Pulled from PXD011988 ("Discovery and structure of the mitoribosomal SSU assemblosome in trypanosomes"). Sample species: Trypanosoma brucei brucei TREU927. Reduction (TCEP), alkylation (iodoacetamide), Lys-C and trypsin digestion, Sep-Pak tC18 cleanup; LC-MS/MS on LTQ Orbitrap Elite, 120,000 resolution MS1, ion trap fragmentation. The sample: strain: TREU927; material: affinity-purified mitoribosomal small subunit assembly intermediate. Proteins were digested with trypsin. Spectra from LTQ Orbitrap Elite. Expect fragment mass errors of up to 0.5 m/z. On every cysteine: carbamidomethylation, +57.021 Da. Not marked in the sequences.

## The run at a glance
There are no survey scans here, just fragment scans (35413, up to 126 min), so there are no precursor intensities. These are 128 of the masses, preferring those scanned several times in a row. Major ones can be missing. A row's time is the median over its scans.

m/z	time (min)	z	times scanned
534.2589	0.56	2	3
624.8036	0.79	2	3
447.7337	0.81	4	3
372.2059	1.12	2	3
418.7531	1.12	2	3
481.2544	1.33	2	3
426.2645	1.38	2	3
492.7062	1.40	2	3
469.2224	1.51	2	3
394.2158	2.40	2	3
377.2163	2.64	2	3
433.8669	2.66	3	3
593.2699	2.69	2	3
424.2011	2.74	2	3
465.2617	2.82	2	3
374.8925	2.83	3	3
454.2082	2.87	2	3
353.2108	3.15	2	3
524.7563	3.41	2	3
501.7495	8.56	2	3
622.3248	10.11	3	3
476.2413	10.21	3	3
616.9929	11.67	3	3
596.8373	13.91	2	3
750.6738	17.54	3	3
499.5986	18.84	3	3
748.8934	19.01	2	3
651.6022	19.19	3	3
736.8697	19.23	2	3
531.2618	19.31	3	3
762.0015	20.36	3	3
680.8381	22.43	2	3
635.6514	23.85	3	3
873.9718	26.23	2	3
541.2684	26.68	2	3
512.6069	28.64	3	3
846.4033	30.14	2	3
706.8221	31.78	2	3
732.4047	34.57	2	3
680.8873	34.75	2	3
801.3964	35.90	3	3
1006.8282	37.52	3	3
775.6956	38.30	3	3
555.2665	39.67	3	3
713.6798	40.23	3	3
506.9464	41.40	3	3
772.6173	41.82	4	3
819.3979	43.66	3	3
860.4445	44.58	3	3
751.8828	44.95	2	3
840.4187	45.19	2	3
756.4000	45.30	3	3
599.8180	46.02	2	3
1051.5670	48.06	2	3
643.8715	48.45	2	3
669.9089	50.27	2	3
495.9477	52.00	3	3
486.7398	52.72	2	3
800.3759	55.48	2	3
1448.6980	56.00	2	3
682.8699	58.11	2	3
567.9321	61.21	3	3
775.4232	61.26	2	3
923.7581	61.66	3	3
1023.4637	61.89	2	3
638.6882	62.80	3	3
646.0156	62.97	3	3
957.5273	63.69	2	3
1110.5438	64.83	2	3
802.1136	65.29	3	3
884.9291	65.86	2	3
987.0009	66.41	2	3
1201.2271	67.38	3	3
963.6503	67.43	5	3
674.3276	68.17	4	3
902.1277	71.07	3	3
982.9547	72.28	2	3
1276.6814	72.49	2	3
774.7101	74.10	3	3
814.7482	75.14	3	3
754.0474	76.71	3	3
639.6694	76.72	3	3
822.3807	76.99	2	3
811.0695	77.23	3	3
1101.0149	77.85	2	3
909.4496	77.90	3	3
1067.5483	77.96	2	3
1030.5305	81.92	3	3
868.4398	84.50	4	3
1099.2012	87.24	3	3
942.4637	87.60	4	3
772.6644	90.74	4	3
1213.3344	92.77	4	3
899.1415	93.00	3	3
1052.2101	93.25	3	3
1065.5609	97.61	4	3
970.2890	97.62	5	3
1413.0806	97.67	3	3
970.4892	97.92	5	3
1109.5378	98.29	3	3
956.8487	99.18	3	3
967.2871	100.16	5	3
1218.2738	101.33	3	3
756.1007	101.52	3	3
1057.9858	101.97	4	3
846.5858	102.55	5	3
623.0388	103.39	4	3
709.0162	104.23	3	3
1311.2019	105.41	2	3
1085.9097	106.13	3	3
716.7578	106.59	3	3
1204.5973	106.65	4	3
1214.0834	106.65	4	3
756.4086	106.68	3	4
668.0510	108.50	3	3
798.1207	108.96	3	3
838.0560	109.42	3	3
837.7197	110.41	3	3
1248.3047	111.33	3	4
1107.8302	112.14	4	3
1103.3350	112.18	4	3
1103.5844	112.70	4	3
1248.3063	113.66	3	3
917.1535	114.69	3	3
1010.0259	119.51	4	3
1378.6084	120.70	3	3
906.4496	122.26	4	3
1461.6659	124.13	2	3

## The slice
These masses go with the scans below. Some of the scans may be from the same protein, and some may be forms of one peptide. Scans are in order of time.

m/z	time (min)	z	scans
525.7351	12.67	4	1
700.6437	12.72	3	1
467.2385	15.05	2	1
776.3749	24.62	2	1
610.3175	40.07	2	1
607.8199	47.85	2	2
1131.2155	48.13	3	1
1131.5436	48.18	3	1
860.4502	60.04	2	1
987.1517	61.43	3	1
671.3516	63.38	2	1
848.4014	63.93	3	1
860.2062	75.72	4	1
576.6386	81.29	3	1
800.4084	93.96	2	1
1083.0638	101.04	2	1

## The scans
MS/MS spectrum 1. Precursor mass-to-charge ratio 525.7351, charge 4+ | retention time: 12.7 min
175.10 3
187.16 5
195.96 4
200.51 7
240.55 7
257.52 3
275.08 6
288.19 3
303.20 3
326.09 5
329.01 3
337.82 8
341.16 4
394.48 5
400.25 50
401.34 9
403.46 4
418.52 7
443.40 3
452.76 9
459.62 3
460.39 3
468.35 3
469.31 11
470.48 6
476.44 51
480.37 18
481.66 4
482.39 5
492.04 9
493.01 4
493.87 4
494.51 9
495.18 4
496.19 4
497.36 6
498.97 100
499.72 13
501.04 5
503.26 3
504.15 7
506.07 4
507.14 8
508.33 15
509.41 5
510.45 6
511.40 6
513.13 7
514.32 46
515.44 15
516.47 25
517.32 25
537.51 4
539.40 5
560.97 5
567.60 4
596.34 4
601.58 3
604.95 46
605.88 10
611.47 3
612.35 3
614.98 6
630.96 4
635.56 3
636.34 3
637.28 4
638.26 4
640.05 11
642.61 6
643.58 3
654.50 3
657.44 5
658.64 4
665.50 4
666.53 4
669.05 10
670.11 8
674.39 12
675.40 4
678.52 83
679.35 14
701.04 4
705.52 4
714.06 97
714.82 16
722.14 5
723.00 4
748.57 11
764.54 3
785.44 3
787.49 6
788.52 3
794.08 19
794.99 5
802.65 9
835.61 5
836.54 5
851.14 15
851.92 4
Assignment: HSSQSNEGHLMFACNPQR (prob. 99%)
Marked peaks:
* 175.10 = y1
* 303.20 = y2
* 400.25 = y3
* 401.34 = y3 13C
* 452.76 = b12(3+)
* 476.44 = b13(3+)
* 514.32 = y4
* 515.44 = y4 13C
* 604.95 = b11(2+)
* 674.39 = y5
* 675.40 = y5 13C
* 678.52 = b12(2+)
* 714.06 = b13(2+)
* 794.08 = b14(2+)
* 851.14 = b15(2+)

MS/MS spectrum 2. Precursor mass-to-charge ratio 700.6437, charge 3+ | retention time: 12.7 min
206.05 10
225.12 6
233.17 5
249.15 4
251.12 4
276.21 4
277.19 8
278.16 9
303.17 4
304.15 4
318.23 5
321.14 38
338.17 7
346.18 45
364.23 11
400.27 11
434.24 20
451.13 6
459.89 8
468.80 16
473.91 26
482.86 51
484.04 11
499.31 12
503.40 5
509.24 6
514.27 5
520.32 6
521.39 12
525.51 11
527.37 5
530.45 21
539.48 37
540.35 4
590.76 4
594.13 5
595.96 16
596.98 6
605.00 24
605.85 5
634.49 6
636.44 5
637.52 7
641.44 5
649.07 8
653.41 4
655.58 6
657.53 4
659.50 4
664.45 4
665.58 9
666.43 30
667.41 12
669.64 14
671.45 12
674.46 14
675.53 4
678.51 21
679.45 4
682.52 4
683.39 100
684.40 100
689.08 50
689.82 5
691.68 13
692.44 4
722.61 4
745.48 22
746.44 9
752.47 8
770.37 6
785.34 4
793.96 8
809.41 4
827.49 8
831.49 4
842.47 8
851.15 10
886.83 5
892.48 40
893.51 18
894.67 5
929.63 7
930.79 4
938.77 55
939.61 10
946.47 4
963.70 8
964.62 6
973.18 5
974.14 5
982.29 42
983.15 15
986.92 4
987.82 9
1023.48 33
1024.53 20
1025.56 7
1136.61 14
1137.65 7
The same neutral mass as scan 1, at another charge and at about the same time. The peaks in common include that scan's b11(2+), b12(2+), b14(2+), b15(2+), y2, y3, y4 and y5.
Assignment: HSSQSNEGHLMFACNPQR (prob. 99%)
Marked peaks:
* 225.12 = b2
* 303.17 = y2
* 321.14 = b6(2+)
* 400.27 = y3
* 473.91 = b9-H2O(2+)
* 482.86 = b9(2+)
* 499.31 = a5
* 509.24 = b5-H2O
* 514.27 = y4
* 525.51 = y13(3+)
* 527.37 = b5
* 530.45 = b10-H2O(2+)
* 539.48 = b10(2+)
* 595.96 = b11-H2O(2+)
* 605.00 = b11(2+)
* 637.52 = y10(2+)
* 641.44 = b6
* 674.46 = y5
* 675.53 = y5 13C
* 678.51 = b12(2+)
* 745.48 = y6
* 746.44 = y6 13C
* 770.37 = b7
* 793.96 = b14(2+)
* 809.41 = b8-H2O
* 827.49 = b8
* 851.15 = b15(2+)
* 892.48 = y7
* 893.51 = y7 13C
* 938.77 = y16(2+)
* 946.47 = b9-H2O
* 963.70 = b17(2+)
* 982.29 = y17(2+)
* 1023.48 = y8
* 1024.53 = y8 13C
* 1136.61 = y9
* 1137.65 = y9 13C

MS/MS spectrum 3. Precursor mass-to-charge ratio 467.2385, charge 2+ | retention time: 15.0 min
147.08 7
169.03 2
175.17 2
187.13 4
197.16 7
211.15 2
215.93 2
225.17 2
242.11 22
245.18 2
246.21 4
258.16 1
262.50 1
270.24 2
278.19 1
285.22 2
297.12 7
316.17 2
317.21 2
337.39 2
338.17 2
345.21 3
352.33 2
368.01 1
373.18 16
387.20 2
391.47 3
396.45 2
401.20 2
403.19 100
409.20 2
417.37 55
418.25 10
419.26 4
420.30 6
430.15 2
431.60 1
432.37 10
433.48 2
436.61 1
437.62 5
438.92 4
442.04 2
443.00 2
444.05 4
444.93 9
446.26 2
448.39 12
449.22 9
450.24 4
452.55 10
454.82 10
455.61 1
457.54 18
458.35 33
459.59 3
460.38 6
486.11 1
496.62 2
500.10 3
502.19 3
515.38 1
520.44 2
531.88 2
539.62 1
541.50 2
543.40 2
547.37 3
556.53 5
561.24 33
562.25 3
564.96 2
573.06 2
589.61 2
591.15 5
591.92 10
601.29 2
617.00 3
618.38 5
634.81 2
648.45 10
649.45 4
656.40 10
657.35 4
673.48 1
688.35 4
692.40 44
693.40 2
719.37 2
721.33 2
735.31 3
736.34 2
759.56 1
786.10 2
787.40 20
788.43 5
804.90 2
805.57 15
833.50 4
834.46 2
Assignment: GALMEDAVK (prob. 99%)
Marked peaks:
* 147.08 = y1
* 242.11 = b3
* 246.21 = y2
* 317.21 = y3
* 373.18 = b4
* 403.19 = y7(2+)
* 432.37 = y4
* 433.48 = y4 13C
* 458.35 = parent-H2O(2+)
* 502.19 = b5
* 561.24 = y5
* 562.25 = y5 13C
* 688.35 = b7
* 692.40 = y6
* 693.40 = y6 13C
* 787.40 = b8
* 805.57 = y7

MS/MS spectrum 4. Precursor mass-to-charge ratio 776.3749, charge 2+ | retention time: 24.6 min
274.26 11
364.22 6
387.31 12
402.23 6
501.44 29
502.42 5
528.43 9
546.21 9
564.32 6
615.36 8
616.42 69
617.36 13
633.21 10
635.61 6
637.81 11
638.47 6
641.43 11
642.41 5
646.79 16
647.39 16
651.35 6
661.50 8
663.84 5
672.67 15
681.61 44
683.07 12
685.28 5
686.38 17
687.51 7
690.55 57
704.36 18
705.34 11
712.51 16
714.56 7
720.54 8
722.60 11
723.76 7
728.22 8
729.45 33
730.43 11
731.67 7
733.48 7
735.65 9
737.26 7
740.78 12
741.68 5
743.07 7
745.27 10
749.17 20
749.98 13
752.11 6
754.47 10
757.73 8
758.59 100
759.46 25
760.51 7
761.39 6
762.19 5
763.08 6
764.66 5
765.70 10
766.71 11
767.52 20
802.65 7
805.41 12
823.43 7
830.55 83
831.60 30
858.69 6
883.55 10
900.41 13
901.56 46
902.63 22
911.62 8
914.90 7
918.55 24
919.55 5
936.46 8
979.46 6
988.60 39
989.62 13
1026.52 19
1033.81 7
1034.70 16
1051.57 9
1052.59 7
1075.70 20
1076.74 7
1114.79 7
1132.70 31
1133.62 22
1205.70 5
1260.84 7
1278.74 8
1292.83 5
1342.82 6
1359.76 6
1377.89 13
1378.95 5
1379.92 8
Assignment: ATSCGSSATLDNIVR (prob. 99%)
Marked peaks:
* 274.26 = y2
* 387.31 = y3
* 402.23 = b4-H2O
* 501.44 = y4
* 502.42 = y4 13C
* 546.21 = b6-H2O
* 564.32 = b6
* 616.42 = y5
* 617.36 = y5 13C
* 633.21 = b7-H2O
* 646.79 = y12(2+)
* 651.35 = b7
* 681.61 = y13-H2O(2+)
* 690.55 = y13(2+)
* 704.36 = b8-H2O
* 705.34 = b8-H2O 13C
* 712.51 = y6-NH3
* 729.45 = y6
* 730.43 = y6 13C
* 767.52 = parent-H2O(2+)
* 805.41 = b9-H2O
* 823.43 = b9
* 830.55 = y7
* 831.60 = y7 13C
* 883.55 = y8-H2O
* 901.56 = y8
* 902.63 = y8 13C
* 918.55 = b10-H2O
* 919.55 = b10-H2O 13C
* 936.46 = b10
* 988.60 = y9
* 989.62 = y9 13C
* 1051.57 = b11
* 1052.59 = b11 13C
* 1075.70 = y10
* 1076.74 = y10 13C
* 1132.70 = y11
* 1133.62 = y11 13C
* 1278.74 = b13
* 1292.83 = y12
* 1359.76 = b14-H2O

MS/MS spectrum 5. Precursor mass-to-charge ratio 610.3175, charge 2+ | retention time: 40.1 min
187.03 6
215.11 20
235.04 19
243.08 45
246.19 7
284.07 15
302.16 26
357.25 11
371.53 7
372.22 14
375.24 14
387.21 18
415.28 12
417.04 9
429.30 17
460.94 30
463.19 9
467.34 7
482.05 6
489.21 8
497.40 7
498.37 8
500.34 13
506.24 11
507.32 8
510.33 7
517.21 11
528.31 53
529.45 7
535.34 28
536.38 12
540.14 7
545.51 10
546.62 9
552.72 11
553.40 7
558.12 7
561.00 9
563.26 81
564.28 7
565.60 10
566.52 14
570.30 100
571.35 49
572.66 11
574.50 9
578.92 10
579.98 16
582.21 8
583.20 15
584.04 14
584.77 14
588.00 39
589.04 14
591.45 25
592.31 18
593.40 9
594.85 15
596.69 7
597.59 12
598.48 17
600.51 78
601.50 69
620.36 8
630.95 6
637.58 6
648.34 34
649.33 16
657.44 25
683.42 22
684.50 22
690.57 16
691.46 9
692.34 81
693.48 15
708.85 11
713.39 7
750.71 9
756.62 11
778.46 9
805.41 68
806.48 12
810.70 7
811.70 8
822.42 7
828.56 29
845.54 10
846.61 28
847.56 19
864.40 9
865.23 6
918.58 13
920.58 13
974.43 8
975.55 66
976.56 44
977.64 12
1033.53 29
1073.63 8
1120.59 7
Assignment: VSDLLEGMEVK (prob. 99%)
Marked peaks:
* 187.03 = b2
* 246.19 = y2
* 284.07 = b3-H2O
* 302.16 = b3
* 357.25 = y3-H2O
* 375.24 = y3
* 387.21 = a4
* 415.28 = b4
* 489.21 = y4-NH3
* 506.24 = y4
* 510.33 = b5-H2O
* 528.31 = b5
* 529.45 = b5 13C
* 561.00 = y10(2+)
* 563.26 = y5
* 564.28 = y5 13C
* 657.44 = b6
* 692.34 = y6
* 693.48 = y6 13C
* 805.41 = y7
* 806.48 = y7 13C
* 845.54 = b8
* 918.58 = y8
* 974.43 = b9
* 1033.53 = y9
* 1073.63 = b10
* 1120.59 = y10

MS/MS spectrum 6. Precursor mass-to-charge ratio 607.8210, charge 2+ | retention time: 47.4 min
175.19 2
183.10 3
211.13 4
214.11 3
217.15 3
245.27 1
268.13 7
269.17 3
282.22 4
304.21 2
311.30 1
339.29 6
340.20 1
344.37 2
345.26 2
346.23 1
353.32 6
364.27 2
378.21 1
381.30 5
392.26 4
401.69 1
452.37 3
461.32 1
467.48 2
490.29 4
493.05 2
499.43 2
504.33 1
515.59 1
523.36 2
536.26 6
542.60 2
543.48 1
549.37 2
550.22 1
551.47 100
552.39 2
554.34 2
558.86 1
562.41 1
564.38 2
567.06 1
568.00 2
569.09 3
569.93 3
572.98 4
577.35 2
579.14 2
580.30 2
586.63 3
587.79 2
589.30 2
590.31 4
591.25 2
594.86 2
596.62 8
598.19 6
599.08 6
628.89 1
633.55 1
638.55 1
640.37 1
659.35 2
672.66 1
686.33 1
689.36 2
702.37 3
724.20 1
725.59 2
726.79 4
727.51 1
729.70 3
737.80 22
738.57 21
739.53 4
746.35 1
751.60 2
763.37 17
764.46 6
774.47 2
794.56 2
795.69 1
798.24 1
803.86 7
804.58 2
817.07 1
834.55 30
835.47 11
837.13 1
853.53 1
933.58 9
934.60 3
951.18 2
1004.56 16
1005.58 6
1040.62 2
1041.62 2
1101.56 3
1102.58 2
Assignment: IPAVACLWER (prob. 99%)
Marked peaks:
* 183.10 = a2
* 211.13 = b2
* 282.22 = b3
* 353.32 = a4
* 381.30 = b4
* 452.37 = b5
* 490.29 = y3
* 551.47 = y9(2+)
* 725.59 = b7
* 763.37 = y5
* 764.46 = y5 13C
* 834.55 = y6
* 835.47 = y6 13C
* 933.58 = y7
* 934.60 = y7 13C
* 1004.56 = y8
* 1005.58 = y8 13C
* 1040.62 = b9
* 1101.56 = y9
* 1102.58 = y9 13C

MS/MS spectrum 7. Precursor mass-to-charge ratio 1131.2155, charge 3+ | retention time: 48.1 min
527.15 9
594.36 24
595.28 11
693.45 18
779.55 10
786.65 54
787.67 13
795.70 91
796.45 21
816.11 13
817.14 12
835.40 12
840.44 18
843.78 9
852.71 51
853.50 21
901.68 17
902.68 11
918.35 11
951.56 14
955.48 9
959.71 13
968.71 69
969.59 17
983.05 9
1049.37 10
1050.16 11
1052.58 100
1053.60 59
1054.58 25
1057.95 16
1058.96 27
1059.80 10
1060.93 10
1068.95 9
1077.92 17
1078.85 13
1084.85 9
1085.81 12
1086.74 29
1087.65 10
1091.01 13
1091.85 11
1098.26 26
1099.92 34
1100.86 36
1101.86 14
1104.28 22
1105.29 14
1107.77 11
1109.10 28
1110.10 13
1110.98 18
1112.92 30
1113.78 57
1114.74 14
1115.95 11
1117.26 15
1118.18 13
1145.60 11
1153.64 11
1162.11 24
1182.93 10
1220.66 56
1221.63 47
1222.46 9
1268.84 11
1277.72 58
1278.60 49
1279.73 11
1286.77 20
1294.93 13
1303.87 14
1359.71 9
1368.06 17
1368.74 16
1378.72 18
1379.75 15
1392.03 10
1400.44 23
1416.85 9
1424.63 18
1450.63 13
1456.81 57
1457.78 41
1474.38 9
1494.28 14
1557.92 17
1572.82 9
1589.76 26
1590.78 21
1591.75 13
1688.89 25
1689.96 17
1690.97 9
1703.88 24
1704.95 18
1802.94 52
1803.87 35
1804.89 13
Assignment: TAVSSVLQDKQEGITMNPNTGPAPDFVTSCAR (prob. 99%)
Marked peaks:
* 594.36 = y5
* 595.28 = y5 13C
* 693.45 = y6
* 779.55 = b15(2+)
* 795.70 = y15(2+)
* 840.44 = y7
* 852.71 = y16(2+)
* 955.48 = y8
* 968.71 = y18(2+)
* 1052.58 = y9
* 1086.74 = b21(2+)
* 1220.66 = y11
* 1221.63 = y11 13C
* 1277.72 = y12
* 1278.60 = y12 13C
* 1286.77 = b12
* 1303.87 = y24(2+)
* 1378.72 = y13
* 1379.75 = y13 13C
* 1456.81 = b14
* 1457.78 = b14 13C
* 1557.92 = b15
* 1572.82 = y15-NH3
* 1589.76 = y15
* 1590.78 = y15 13C
* 1688.89 = b16
* 1689.96 = b16 13C
* 1703.88 = y16
* 1704.95 = y16 13C
* 1802.94 = b17
* 1803.87 = b17 13C

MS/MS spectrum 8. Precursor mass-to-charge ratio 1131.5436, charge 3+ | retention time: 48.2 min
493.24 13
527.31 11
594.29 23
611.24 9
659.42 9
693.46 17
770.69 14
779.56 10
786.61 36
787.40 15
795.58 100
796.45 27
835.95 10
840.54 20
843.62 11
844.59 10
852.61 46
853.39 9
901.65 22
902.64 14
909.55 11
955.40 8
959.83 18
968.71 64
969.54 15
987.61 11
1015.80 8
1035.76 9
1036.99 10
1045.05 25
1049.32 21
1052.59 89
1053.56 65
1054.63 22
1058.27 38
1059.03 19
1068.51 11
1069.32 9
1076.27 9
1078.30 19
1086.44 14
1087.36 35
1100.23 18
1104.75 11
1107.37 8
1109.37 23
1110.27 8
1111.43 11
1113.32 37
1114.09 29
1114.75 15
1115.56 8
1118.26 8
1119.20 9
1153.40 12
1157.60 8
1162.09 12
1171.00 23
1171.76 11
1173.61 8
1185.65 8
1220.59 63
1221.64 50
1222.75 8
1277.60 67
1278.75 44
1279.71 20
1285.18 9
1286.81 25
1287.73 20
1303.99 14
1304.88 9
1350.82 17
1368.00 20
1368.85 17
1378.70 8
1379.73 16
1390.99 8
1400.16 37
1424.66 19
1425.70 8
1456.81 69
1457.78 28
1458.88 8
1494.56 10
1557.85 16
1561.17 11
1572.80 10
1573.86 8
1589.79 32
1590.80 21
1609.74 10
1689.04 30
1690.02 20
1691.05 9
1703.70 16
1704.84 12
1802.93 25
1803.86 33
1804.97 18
Relative to scan 7, the neutral mass is about 0.98 Da heavier. The peaks in common include scan 7's y9, y11, y12, y13, y15, y15(2+), y16(2+) and y18(2+).
Assignment: TAVSSVLQDKQEGITMN[Deamidated]PNTGPAPDFVTSCAR (prob. 60%); else TAVSSVLQDKQEGITMNPN[Deamidated]TGPAPDFVTSCAR (prob. 10%); else TAVSSVLQDKQ[Deamidated]EGITMNPNTGPAPDFVTSCAR (prob. 10%); else none of these (prob. 20%)
Localization is not certain.
Marked peaks under the best match:
* 493.24 = y4
* 594.29 = y5
* 693.46 = y6
* 779.56 = b15(2+)
* 786.61 = b8
* 795.58 = y15(2+)
* 840.54 = y7
* 852.61 = y16(2+)
* 901.65 = b9
* 955.40 = y8
* 968.71 = y18(2+)
* 1052.59 = y9
* 1053.56 = y9 13C
* 1058.27 = b20(2+)
* 1087.36 = b21(2+)
* 1157.60 = b11
* 1171.00 = b23(2+)
* 1220.59 = y11
* 1221.64 = y11 13C
* 1277.60 = y12
* 1278.75 = y12 13C
* 1286.81 = b12
* 1287.73 = b12 13C
* 1350.82 = b26(2+)
* 1378.70 = y13
* 1400.16 = b27(2+)
* 1424.66 = y26(2+)
* 1456.81 = b14
* 1457.78 = b14 13C
* 1494.56 = b29(2+)
* 1557.85 = b15
* 1561.17 = y29(2+)
* 1572.80 = y15-NH3
* 1573.86 = y15-NH3 13C
* 1589.79 = y15
* 1590.80 = y15 13C
* 1609.74 = b31(2+)
* 1689.04 = b16
* 1690.02 = b16 13C
* 1803.86 = b17
* 1804.97 = b17 13C

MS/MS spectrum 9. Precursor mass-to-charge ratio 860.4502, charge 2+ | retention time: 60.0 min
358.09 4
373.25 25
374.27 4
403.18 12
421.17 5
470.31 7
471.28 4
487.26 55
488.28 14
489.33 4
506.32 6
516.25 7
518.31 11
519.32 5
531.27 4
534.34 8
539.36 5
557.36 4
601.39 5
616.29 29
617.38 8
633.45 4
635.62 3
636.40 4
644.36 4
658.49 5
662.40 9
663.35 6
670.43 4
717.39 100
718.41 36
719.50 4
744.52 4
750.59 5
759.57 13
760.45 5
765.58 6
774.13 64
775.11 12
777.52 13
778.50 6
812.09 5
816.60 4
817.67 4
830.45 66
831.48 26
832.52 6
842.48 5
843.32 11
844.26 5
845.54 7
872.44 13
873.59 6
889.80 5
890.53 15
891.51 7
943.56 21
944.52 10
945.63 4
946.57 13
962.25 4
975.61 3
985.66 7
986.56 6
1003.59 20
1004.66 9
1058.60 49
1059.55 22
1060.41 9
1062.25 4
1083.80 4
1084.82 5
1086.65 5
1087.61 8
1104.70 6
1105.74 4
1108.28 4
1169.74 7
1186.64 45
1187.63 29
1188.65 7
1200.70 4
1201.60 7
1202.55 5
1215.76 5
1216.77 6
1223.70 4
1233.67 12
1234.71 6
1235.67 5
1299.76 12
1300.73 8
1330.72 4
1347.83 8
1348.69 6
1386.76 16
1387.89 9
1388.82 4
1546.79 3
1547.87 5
Assignment: YGISLQDIITENPTR (prob. 99%)
Marked peaks:
* 373.25 = y3
* 374.27 = y3 13C
* 403.18 = b4-H2O
* 421.17 = b4
* 470.31 = y4-NH3
* 487.26 = y4
* 488.28 = y4 13C
* 506.32 = a5
* 516.25 = b5-H2O
* 534.34 = b5
* 616.29 = y5
* 617.38 = y5 13C
* 644.36 = b6-H2O
* 662.40 = b6
* 717.39 = y6
* 718.41 = y6 13C
* 777.52 = b7
* 778.50 = b7 13C
* 830.45 = y7
* 831.48 = y7 13C
* 872.44 = b8-H2O
* 890.53 = b8
* 891.51 = b8 13C
* 943.56 = y8
* 944.52 = y8 13C
* 975.61 = a9
* 985.66 = b9-H2O
* 1003.59 = b9
* 1004.66 = b9 13C
* 1058.60 = y9
* 1059.55 = y9 13C
* 1086.65 = b10-H2O
* 1087.61 = b10-NH3
* 1104.70 = b10
* 1105.74 = b10 13C
* 1186.64 = y10
* 1187.63 = y10 13C
* 1215.76 = b11-H2O
* 1233.67 = b11
* 1234.71 = b11 13C
* 1299.76 = y11
* 1300.73 = y11 13C
* 1330.72 = b12-NH3
* 1347.83 = b12
* 1348.69 = b12 13C
* 1386.76 = y12
* 1387.89 = y12 13C

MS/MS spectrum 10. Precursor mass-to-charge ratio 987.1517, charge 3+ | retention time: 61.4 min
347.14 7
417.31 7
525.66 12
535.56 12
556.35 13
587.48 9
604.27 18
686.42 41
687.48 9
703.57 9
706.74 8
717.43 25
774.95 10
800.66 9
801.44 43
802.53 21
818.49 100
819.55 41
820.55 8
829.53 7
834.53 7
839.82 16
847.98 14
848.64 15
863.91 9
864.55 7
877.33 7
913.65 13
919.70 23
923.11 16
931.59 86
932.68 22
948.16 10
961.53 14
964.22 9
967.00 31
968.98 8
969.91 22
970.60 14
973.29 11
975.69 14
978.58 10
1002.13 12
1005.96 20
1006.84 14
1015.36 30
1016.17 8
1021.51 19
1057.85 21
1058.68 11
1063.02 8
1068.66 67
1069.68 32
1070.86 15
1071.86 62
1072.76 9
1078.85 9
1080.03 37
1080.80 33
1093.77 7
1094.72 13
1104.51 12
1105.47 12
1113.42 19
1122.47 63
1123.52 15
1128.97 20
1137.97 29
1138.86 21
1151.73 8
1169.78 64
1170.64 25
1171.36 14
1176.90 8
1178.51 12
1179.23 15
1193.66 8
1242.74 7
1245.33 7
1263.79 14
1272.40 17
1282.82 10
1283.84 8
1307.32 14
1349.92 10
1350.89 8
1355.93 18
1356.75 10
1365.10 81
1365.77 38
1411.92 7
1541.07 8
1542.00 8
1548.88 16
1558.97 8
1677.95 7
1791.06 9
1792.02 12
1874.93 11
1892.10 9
Assignment: FLRGPDDGYTPSLEELTHLTLQEDGR (prob. 99%)
Marked peaks:
* 347.14 = y3
* 417.31 = b3
* 604.27 = y5
* 686.42 = b6
* 687.48 = b6 13C
* 717.43 = y6
* 774.95 = b14(2+)
* 801.44 = b7
* 802.53 = b7 13C
* 818.49 = y7
* 819.55 = y7 13C
* 839.82 = b15(2+)
* 848.64 = y23(3+)
* 919.70 = y16(2+)
* 931.59 = y8
* 932.68 = y8 13C
* 1015.36 = b18(2+)
* 1021.51 = b9
* 1068.66 = y9
* 1069.68 = y9 13C
* 1071.86 = b19(2+)
* 1080.03 = y19(2+)
* 1104.51 = b10-H2O
* 1122.47 = b20(2+) or b10
* 1137.97 = y20(2+)
* 1169.78 = y10
* 1170.64 = y10 13C
* 1242.74 = b22(2+)
* 1272.40 = y23(2+)
* 1282.82 = y11
* 1283.84 = y11 13C
* 1307.32 = b23(2+)
* 1355.93 = b24-H2O(2+)
* 1365.10 = b24(2+)
* 1411.92 = y12
* 1548.88 = b14
* 1677.95 = b15
* 1791.06 = b16
* 1792.02 = b16 13C
* 1892.10 = b17

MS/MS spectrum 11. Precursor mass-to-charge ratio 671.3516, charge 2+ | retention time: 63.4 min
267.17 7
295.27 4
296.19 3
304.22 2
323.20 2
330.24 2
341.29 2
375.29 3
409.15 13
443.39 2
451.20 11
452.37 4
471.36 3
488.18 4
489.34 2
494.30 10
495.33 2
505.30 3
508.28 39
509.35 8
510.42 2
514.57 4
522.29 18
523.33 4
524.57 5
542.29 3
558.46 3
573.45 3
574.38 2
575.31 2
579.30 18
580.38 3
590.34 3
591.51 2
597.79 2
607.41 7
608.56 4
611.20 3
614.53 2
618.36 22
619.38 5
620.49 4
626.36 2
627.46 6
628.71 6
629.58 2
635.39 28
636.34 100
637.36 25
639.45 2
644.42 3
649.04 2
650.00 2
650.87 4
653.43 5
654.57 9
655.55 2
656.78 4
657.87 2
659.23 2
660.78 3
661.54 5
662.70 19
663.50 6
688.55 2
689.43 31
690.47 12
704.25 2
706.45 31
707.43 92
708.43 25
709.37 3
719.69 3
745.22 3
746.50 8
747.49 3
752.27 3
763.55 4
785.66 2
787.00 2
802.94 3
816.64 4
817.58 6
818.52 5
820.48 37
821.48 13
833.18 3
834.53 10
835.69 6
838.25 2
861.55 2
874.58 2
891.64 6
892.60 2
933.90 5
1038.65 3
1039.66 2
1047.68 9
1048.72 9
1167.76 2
Assignment: FFNLLAGAGFER (prob. 99%)
Marked peaks:
* 267.17 = a2
* 295.27 = b2
* 304.22 = y2
* 409.15 = b3
* 451.20 = y3
* 452.37 = y3 13C
* 494.30 = a4
* 505.30 = b4-NH3
* 508.28 = y4
* 509.35 = y4 13C
* 522.29 = b4
* 523.33 = b4 13C
* 579.30 = y5
* 580.38 = y5 13C
* 607.41 = a5
* 618.36 = b5-NH3 or y6-H2O
* 635.39 = b5
* 636.34 = y6
* 637.36 = y6 13C
* 662.70 = parent-H2O(2+)
* 689.43 = b6-NH3
* 690.47 = b6-NH3 13C
* 706.45 = b6
* 707.43 = y7
* 708.43 = y7 13C
* 746.50 = b7-NH3
* 747.49 = b7-NH3 13C
* 763.55 = b7
* 820.48 = y8
* 821.48 = y8 13C
* 834.53 = b8
* 835.69 = b8 13C
* 891.64 = b9
* 892.60 = b9 13C
* 1038.65 = b10
* 1039.66 = b10 13C
* 1047.68 = y10

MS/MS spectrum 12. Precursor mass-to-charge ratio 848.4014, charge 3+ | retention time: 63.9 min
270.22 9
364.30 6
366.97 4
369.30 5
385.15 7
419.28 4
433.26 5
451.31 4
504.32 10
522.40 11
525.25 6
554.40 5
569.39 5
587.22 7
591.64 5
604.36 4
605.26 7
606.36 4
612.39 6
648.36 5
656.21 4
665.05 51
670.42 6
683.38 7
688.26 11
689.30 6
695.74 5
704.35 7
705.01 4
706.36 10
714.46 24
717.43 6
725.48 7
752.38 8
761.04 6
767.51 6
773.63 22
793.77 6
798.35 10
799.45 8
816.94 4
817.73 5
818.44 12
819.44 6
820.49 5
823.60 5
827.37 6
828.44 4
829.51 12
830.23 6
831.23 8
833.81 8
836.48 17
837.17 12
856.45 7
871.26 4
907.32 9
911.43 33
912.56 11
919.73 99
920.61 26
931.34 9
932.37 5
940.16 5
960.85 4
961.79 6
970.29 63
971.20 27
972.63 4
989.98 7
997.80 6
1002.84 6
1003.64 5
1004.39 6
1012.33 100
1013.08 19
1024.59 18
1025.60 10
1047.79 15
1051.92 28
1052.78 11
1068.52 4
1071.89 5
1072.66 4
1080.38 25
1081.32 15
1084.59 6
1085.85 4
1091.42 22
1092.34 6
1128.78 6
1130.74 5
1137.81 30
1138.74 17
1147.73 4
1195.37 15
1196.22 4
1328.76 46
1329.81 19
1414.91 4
Relative to scan 10, this peptide measures about 416.25 Da lighter. Recurring here: scan 10's y5, y6, y7, y8, y9, y16(2+), y19(2+) and y20(2+). Shifted by that mass: that scan's b6 to 270.22 (b3 here), b7 to 385.15 (b4 here), b9 to 605.26 (b6 here).
Assignment: GPDDGYTPSLEELTHLTLQEDGR (prob. 99%)
Marked peaks:
* 270.22 = b3
* 385.15 = b4
* 604.36 = y5
* 605.26 = b6
* 688.26 = b7-H2O or b13(2+)
* 706.36 = b7 or y12(2+)
* 717.43 = y6
* 818.44 = y7
* 819.44 = y7 13C
* 829.51 = y22(3+)
* 919.73 = y16(2+)
* 931.34 = y8
* 932.37 = y8 13C
* 970.29 = y17(2+)
* 1051.92 = y18(2+)
* 1068.52 = y9
* 1080.38 = y19(2+)
* 1137.81 = y20(2+)
* 1195.37 = y21(2+)

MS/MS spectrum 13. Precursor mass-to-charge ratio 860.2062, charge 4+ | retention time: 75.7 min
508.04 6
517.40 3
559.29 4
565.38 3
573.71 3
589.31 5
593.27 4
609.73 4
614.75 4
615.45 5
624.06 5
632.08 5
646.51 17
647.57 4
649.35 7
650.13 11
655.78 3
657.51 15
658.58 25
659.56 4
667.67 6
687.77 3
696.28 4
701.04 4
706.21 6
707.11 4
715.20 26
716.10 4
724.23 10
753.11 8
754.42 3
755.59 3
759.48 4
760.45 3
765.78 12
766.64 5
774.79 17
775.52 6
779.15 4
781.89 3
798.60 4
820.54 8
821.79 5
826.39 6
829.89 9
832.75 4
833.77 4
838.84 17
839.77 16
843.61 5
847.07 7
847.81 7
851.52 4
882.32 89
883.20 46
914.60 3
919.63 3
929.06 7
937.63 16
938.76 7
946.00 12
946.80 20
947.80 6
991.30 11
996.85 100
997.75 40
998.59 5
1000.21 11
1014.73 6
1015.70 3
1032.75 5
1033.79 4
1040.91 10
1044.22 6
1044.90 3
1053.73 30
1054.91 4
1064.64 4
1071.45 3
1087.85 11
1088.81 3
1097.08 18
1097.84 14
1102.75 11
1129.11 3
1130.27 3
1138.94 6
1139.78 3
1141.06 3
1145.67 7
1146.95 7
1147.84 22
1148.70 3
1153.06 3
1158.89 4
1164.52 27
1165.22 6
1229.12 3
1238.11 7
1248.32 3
Assignment: LISHPQGVLSLTSLTQPCMLAAHMVSLEYLK (prob. 99%)
Marked peaks:
* 724.23 = b14(2+)
* 774.79 = b15(2+)
* 838.84 = b16(2+)
* 851.52 = y7
* 882.32 = y15(2+)
* 946.00 = y16(2+)
* 996.85 = y17(2+) or y27(3+)
* 1145.67 = b11

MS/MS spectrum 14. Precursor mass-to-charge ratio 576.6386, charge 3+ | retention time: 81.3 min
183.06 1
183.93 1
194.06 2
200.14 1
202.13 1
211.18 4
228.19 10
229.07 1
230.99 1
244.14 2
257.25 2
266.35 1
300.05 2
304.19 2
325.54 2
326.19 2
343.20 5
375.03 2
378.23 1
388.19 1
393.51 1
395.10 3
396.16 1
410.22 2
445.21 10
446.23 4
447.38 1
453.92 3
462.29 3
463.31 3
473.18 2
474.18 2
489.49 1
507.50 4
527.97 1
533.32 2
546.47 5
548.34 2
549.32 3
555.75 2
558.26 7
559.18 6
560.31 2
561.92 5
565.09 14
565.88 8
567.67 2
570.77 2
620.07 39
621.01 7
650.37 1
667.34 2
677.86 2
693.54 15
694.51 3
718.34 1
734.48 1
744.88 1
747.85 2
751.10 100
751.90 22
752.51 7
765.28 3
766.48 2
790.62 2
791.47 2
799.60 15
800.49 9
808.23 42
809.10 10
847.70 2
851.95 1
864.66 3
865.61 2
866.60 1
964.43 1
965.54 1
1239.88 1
Assignment: LNDFFNIVDDFLKK (prob. 99%)
Marked peaks:
* 211.18 = b2-NH3
* 228.19 = b2
* 343.20 = b3
* 462.29 = a4
* 546.47 = y9(2+)
* 620.07 = y10(2+)
* 693.54 = y11(2+)
* 751.10 = y12(2+)
* 765.28 = y6
* 791.47 = b13(2+)
* 808.23 = y13(2+)

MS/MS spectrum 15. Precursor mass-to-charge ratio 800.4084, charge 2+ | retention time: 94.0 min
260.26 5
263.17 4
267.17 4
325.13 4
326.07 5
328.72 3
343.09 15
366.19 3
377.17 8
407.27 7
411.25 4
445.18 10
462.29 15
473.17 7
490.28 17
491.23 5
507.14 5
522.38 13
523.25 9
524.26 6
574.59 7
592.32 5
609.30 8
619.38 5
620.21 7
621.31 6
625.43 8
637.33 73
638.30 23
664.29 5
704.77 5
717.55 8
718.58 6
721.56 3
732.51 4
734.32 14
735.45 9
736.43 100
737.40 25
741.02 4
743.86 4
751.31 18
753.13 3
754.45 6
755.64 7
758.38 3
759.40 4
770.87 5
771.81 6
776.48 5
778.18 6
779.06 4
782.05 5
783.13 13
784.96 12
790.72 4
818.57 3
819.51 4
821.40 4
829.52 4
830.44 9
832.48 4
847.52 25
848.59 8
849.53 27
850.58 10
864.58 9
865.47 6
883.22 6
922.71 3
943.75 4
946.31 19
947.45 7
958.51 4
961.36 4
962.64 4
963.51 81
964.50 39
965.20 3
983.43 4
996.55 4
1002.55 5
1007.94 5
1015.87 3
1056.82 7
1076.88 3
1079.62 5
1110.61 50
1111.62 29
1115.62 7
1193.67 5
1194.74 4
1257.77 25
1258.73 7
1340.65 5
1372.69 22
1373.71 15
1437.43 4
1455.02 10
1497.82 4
Assignment: LNDFFNIVDDFLK (prob. 99%)
Marked peaks:
* 260.26 = y2
* 325.13 = b3-H2O
* 326.07 = b3-NH3
* 343.09 = b3
* 407.27 = y3
* 462.29 = a4
* 473.17 = b4-NH3
* 490.28 = b4
* 491.23 = b4 13C
* 522.38 = y4
* 609.30 = a5
* 637.33 = y5 or b5
* 734.32 = b6-NH3
* 735.45 = b6-NH3 13C
* 736.43 = y6
* 737.40 = y6 13C
* 743.86 = y12(2+)
* 751.31 = b6
* 832.48 = y7-NH3
* 847.52 = b7-NH3
* 848.59 = b7-NH3 13C
* 849.53 = y7
* 850.58 = y7 13C
* 864.58 = b7
* 865.47 = b7 13C
* 963.51 = y8
* 964.50 = y8 13C
* 1110.61 = y9
* 1111.62 = y9 13C
* 1193.67 = b10
* 1194.74 = b10 13C
* 1257.77 = y10
* 1258.73 = y10 13C
* 1340.65 = b11
* 1372.69 = y11
* 1373.71 = y11 13C

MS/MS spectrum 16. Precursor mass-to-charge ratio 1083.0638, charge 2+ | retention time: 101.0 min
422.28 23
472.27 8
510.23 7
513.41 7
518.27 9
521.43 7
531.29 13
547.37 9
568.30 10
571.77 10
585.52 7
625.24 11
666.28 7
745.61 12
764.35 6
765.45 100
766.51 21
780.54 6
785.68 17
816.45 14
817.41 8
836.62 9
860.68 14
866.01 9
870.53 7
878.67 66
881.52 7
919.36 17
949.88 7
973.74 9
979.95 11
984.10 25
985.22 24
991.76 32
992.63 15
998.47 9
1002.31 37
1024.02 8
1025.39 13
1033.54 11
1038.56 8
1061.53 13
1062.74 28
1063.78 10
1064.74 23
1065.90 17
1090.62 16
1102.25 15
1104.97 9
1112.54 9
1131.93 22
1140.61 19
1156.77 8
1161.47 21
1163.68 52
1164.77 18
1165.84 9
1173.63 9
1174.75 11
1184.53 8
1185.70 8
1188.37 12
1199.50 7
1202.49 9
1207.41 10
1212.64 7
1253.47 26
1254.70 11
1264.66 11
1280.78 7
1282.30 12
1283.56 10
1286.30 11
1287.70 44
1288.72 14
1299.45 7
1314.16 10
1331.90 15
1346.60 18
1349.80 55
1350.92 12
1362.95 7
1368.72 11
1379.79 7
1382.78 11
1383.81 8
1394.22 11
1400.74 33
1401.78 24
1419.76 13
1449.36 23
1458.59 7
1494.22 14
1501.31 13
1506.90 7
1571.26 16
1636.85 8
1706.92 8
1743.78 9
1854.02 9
Assignment: ACEQLDVWTAILPFVGAFK (prob. 90%)
Marked peaks:
* 422.28 = y4
* 472.27 = b4-NH3
* 521.43 = y5
* 765.45 = y7
* 766.51 = y7 13C
* 816.45 = b7
* 817.41 = b7 13C
* 878.67 = y8
* 991.76 = y9
* 992.63 = y9 13C
* 1002.31 = b8
* 1038.56 = y18-H2O(2+)
* 1062.74 = y10
* 1063.78 = y10 13C
* 1163.68 = y11
* 1164.77 = y11 13C
* 1174.75 = b10
* 1287.70 = b11
* 1288.72 = b11 13C
* 1349.80 = y12
* 1350.92 = y12 13C
* 1382.78 = b12-H2O
* 1400.74 = b12
* 1401.78 = b12 13C
* 1743.78 = b15
* 1854.02 = b17-H2O

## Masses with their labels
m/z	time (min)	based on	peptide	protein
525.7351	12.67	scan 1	HSSQSNEGHLMFACNPQR	[acyl-carrier-protein] S-malonyltransferase (Q38DK4)
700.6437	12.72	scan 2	HSSQSNEGHLMFACNPQR	[acyl-carrier-protein] S-malonyltransferase (Q38DK4)
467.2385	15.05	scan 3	GALMEDAVK	[acyl-carrier-protein] S-malonyltransferase (Q38DK4)
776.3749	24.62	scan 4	ATSCGSSATLDNIVR	[acyl-carrier-protein] S-malonyltransferase (Q38DK4)
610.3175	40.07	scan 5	VSDLLEGMEVK	Uncharacterized protein (Q581S0)
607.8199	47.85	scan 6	IPAVACLWER	[acyl-carrier-protein] S-malonyltransferase (Q38DK4)
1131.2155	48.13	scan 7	TAVSSVLQDKQEGITMNPNTGPAPDFVTSCAR	[acyl-carrier-protein] S-malonyltransferase (Q38DK4)
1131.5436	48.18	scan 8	TAVSSVLQDKQEGITMN[Deamidated]PNTGPAPDFVTSCAR (site uncertain)	[acyl-carrier-protein] S-malonyltransferase (Q38DK4)
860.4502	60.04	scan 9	YGISLQDIITENPTR	[acyl-carrier-protein] S-malonyltransferase (Q38DK4)
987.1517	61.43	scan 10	FLRGPDDGYTPSLEELTHLTLQEDGR	[acyl-carrier-protein] S-malonyltransferase (Q38DK4)
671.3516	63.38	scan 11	FFNLLAGAGFER	Uncharacterized protein (Q581S0)
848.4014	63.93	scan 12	GPDDGYTPSLEELTHLTLQEDGR	[acyl-carrier-protein] S-malonyltransferase (Q38DK4)
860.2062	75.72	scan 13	LISHPQGVLSLTSLTQPCMLAAHMVSLEYLK	[acyl-carrier-protein] S-malonyltransferase (Q38DK4)
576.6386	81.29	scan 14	LNDFFNIVDDFLKK	Uncharacterized protein (Q581S0)
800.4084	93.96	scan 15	LNDFFNIVDDFLK	Uncharacterized protein (Q581S0)
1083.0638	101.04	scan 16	ACEQLDVWTAILPFVGAFK	Uncharacterized protein (Q581S0)

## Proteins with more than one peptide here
- Scans 1, 2, 3, 4, 6, 7, 8, 9, 10, 12 and 13: 9 peptides of [acyl-carrier-protein] S-malonyltransferase (Tb09.211.3020, Q38DK4). These scans cover residues 28-37, 46-60, 93-123, 166-192, 259-305 and 316-341 of its 550 residues.
- Scans 5, 11, 14, 15 and 16: 5 peptides of Uncharacterized protein (Tb04.2L9.1000, Q581S0). These scans cover residues 7-20, 128-138, 189-200 and 294-312 of its 359 residues.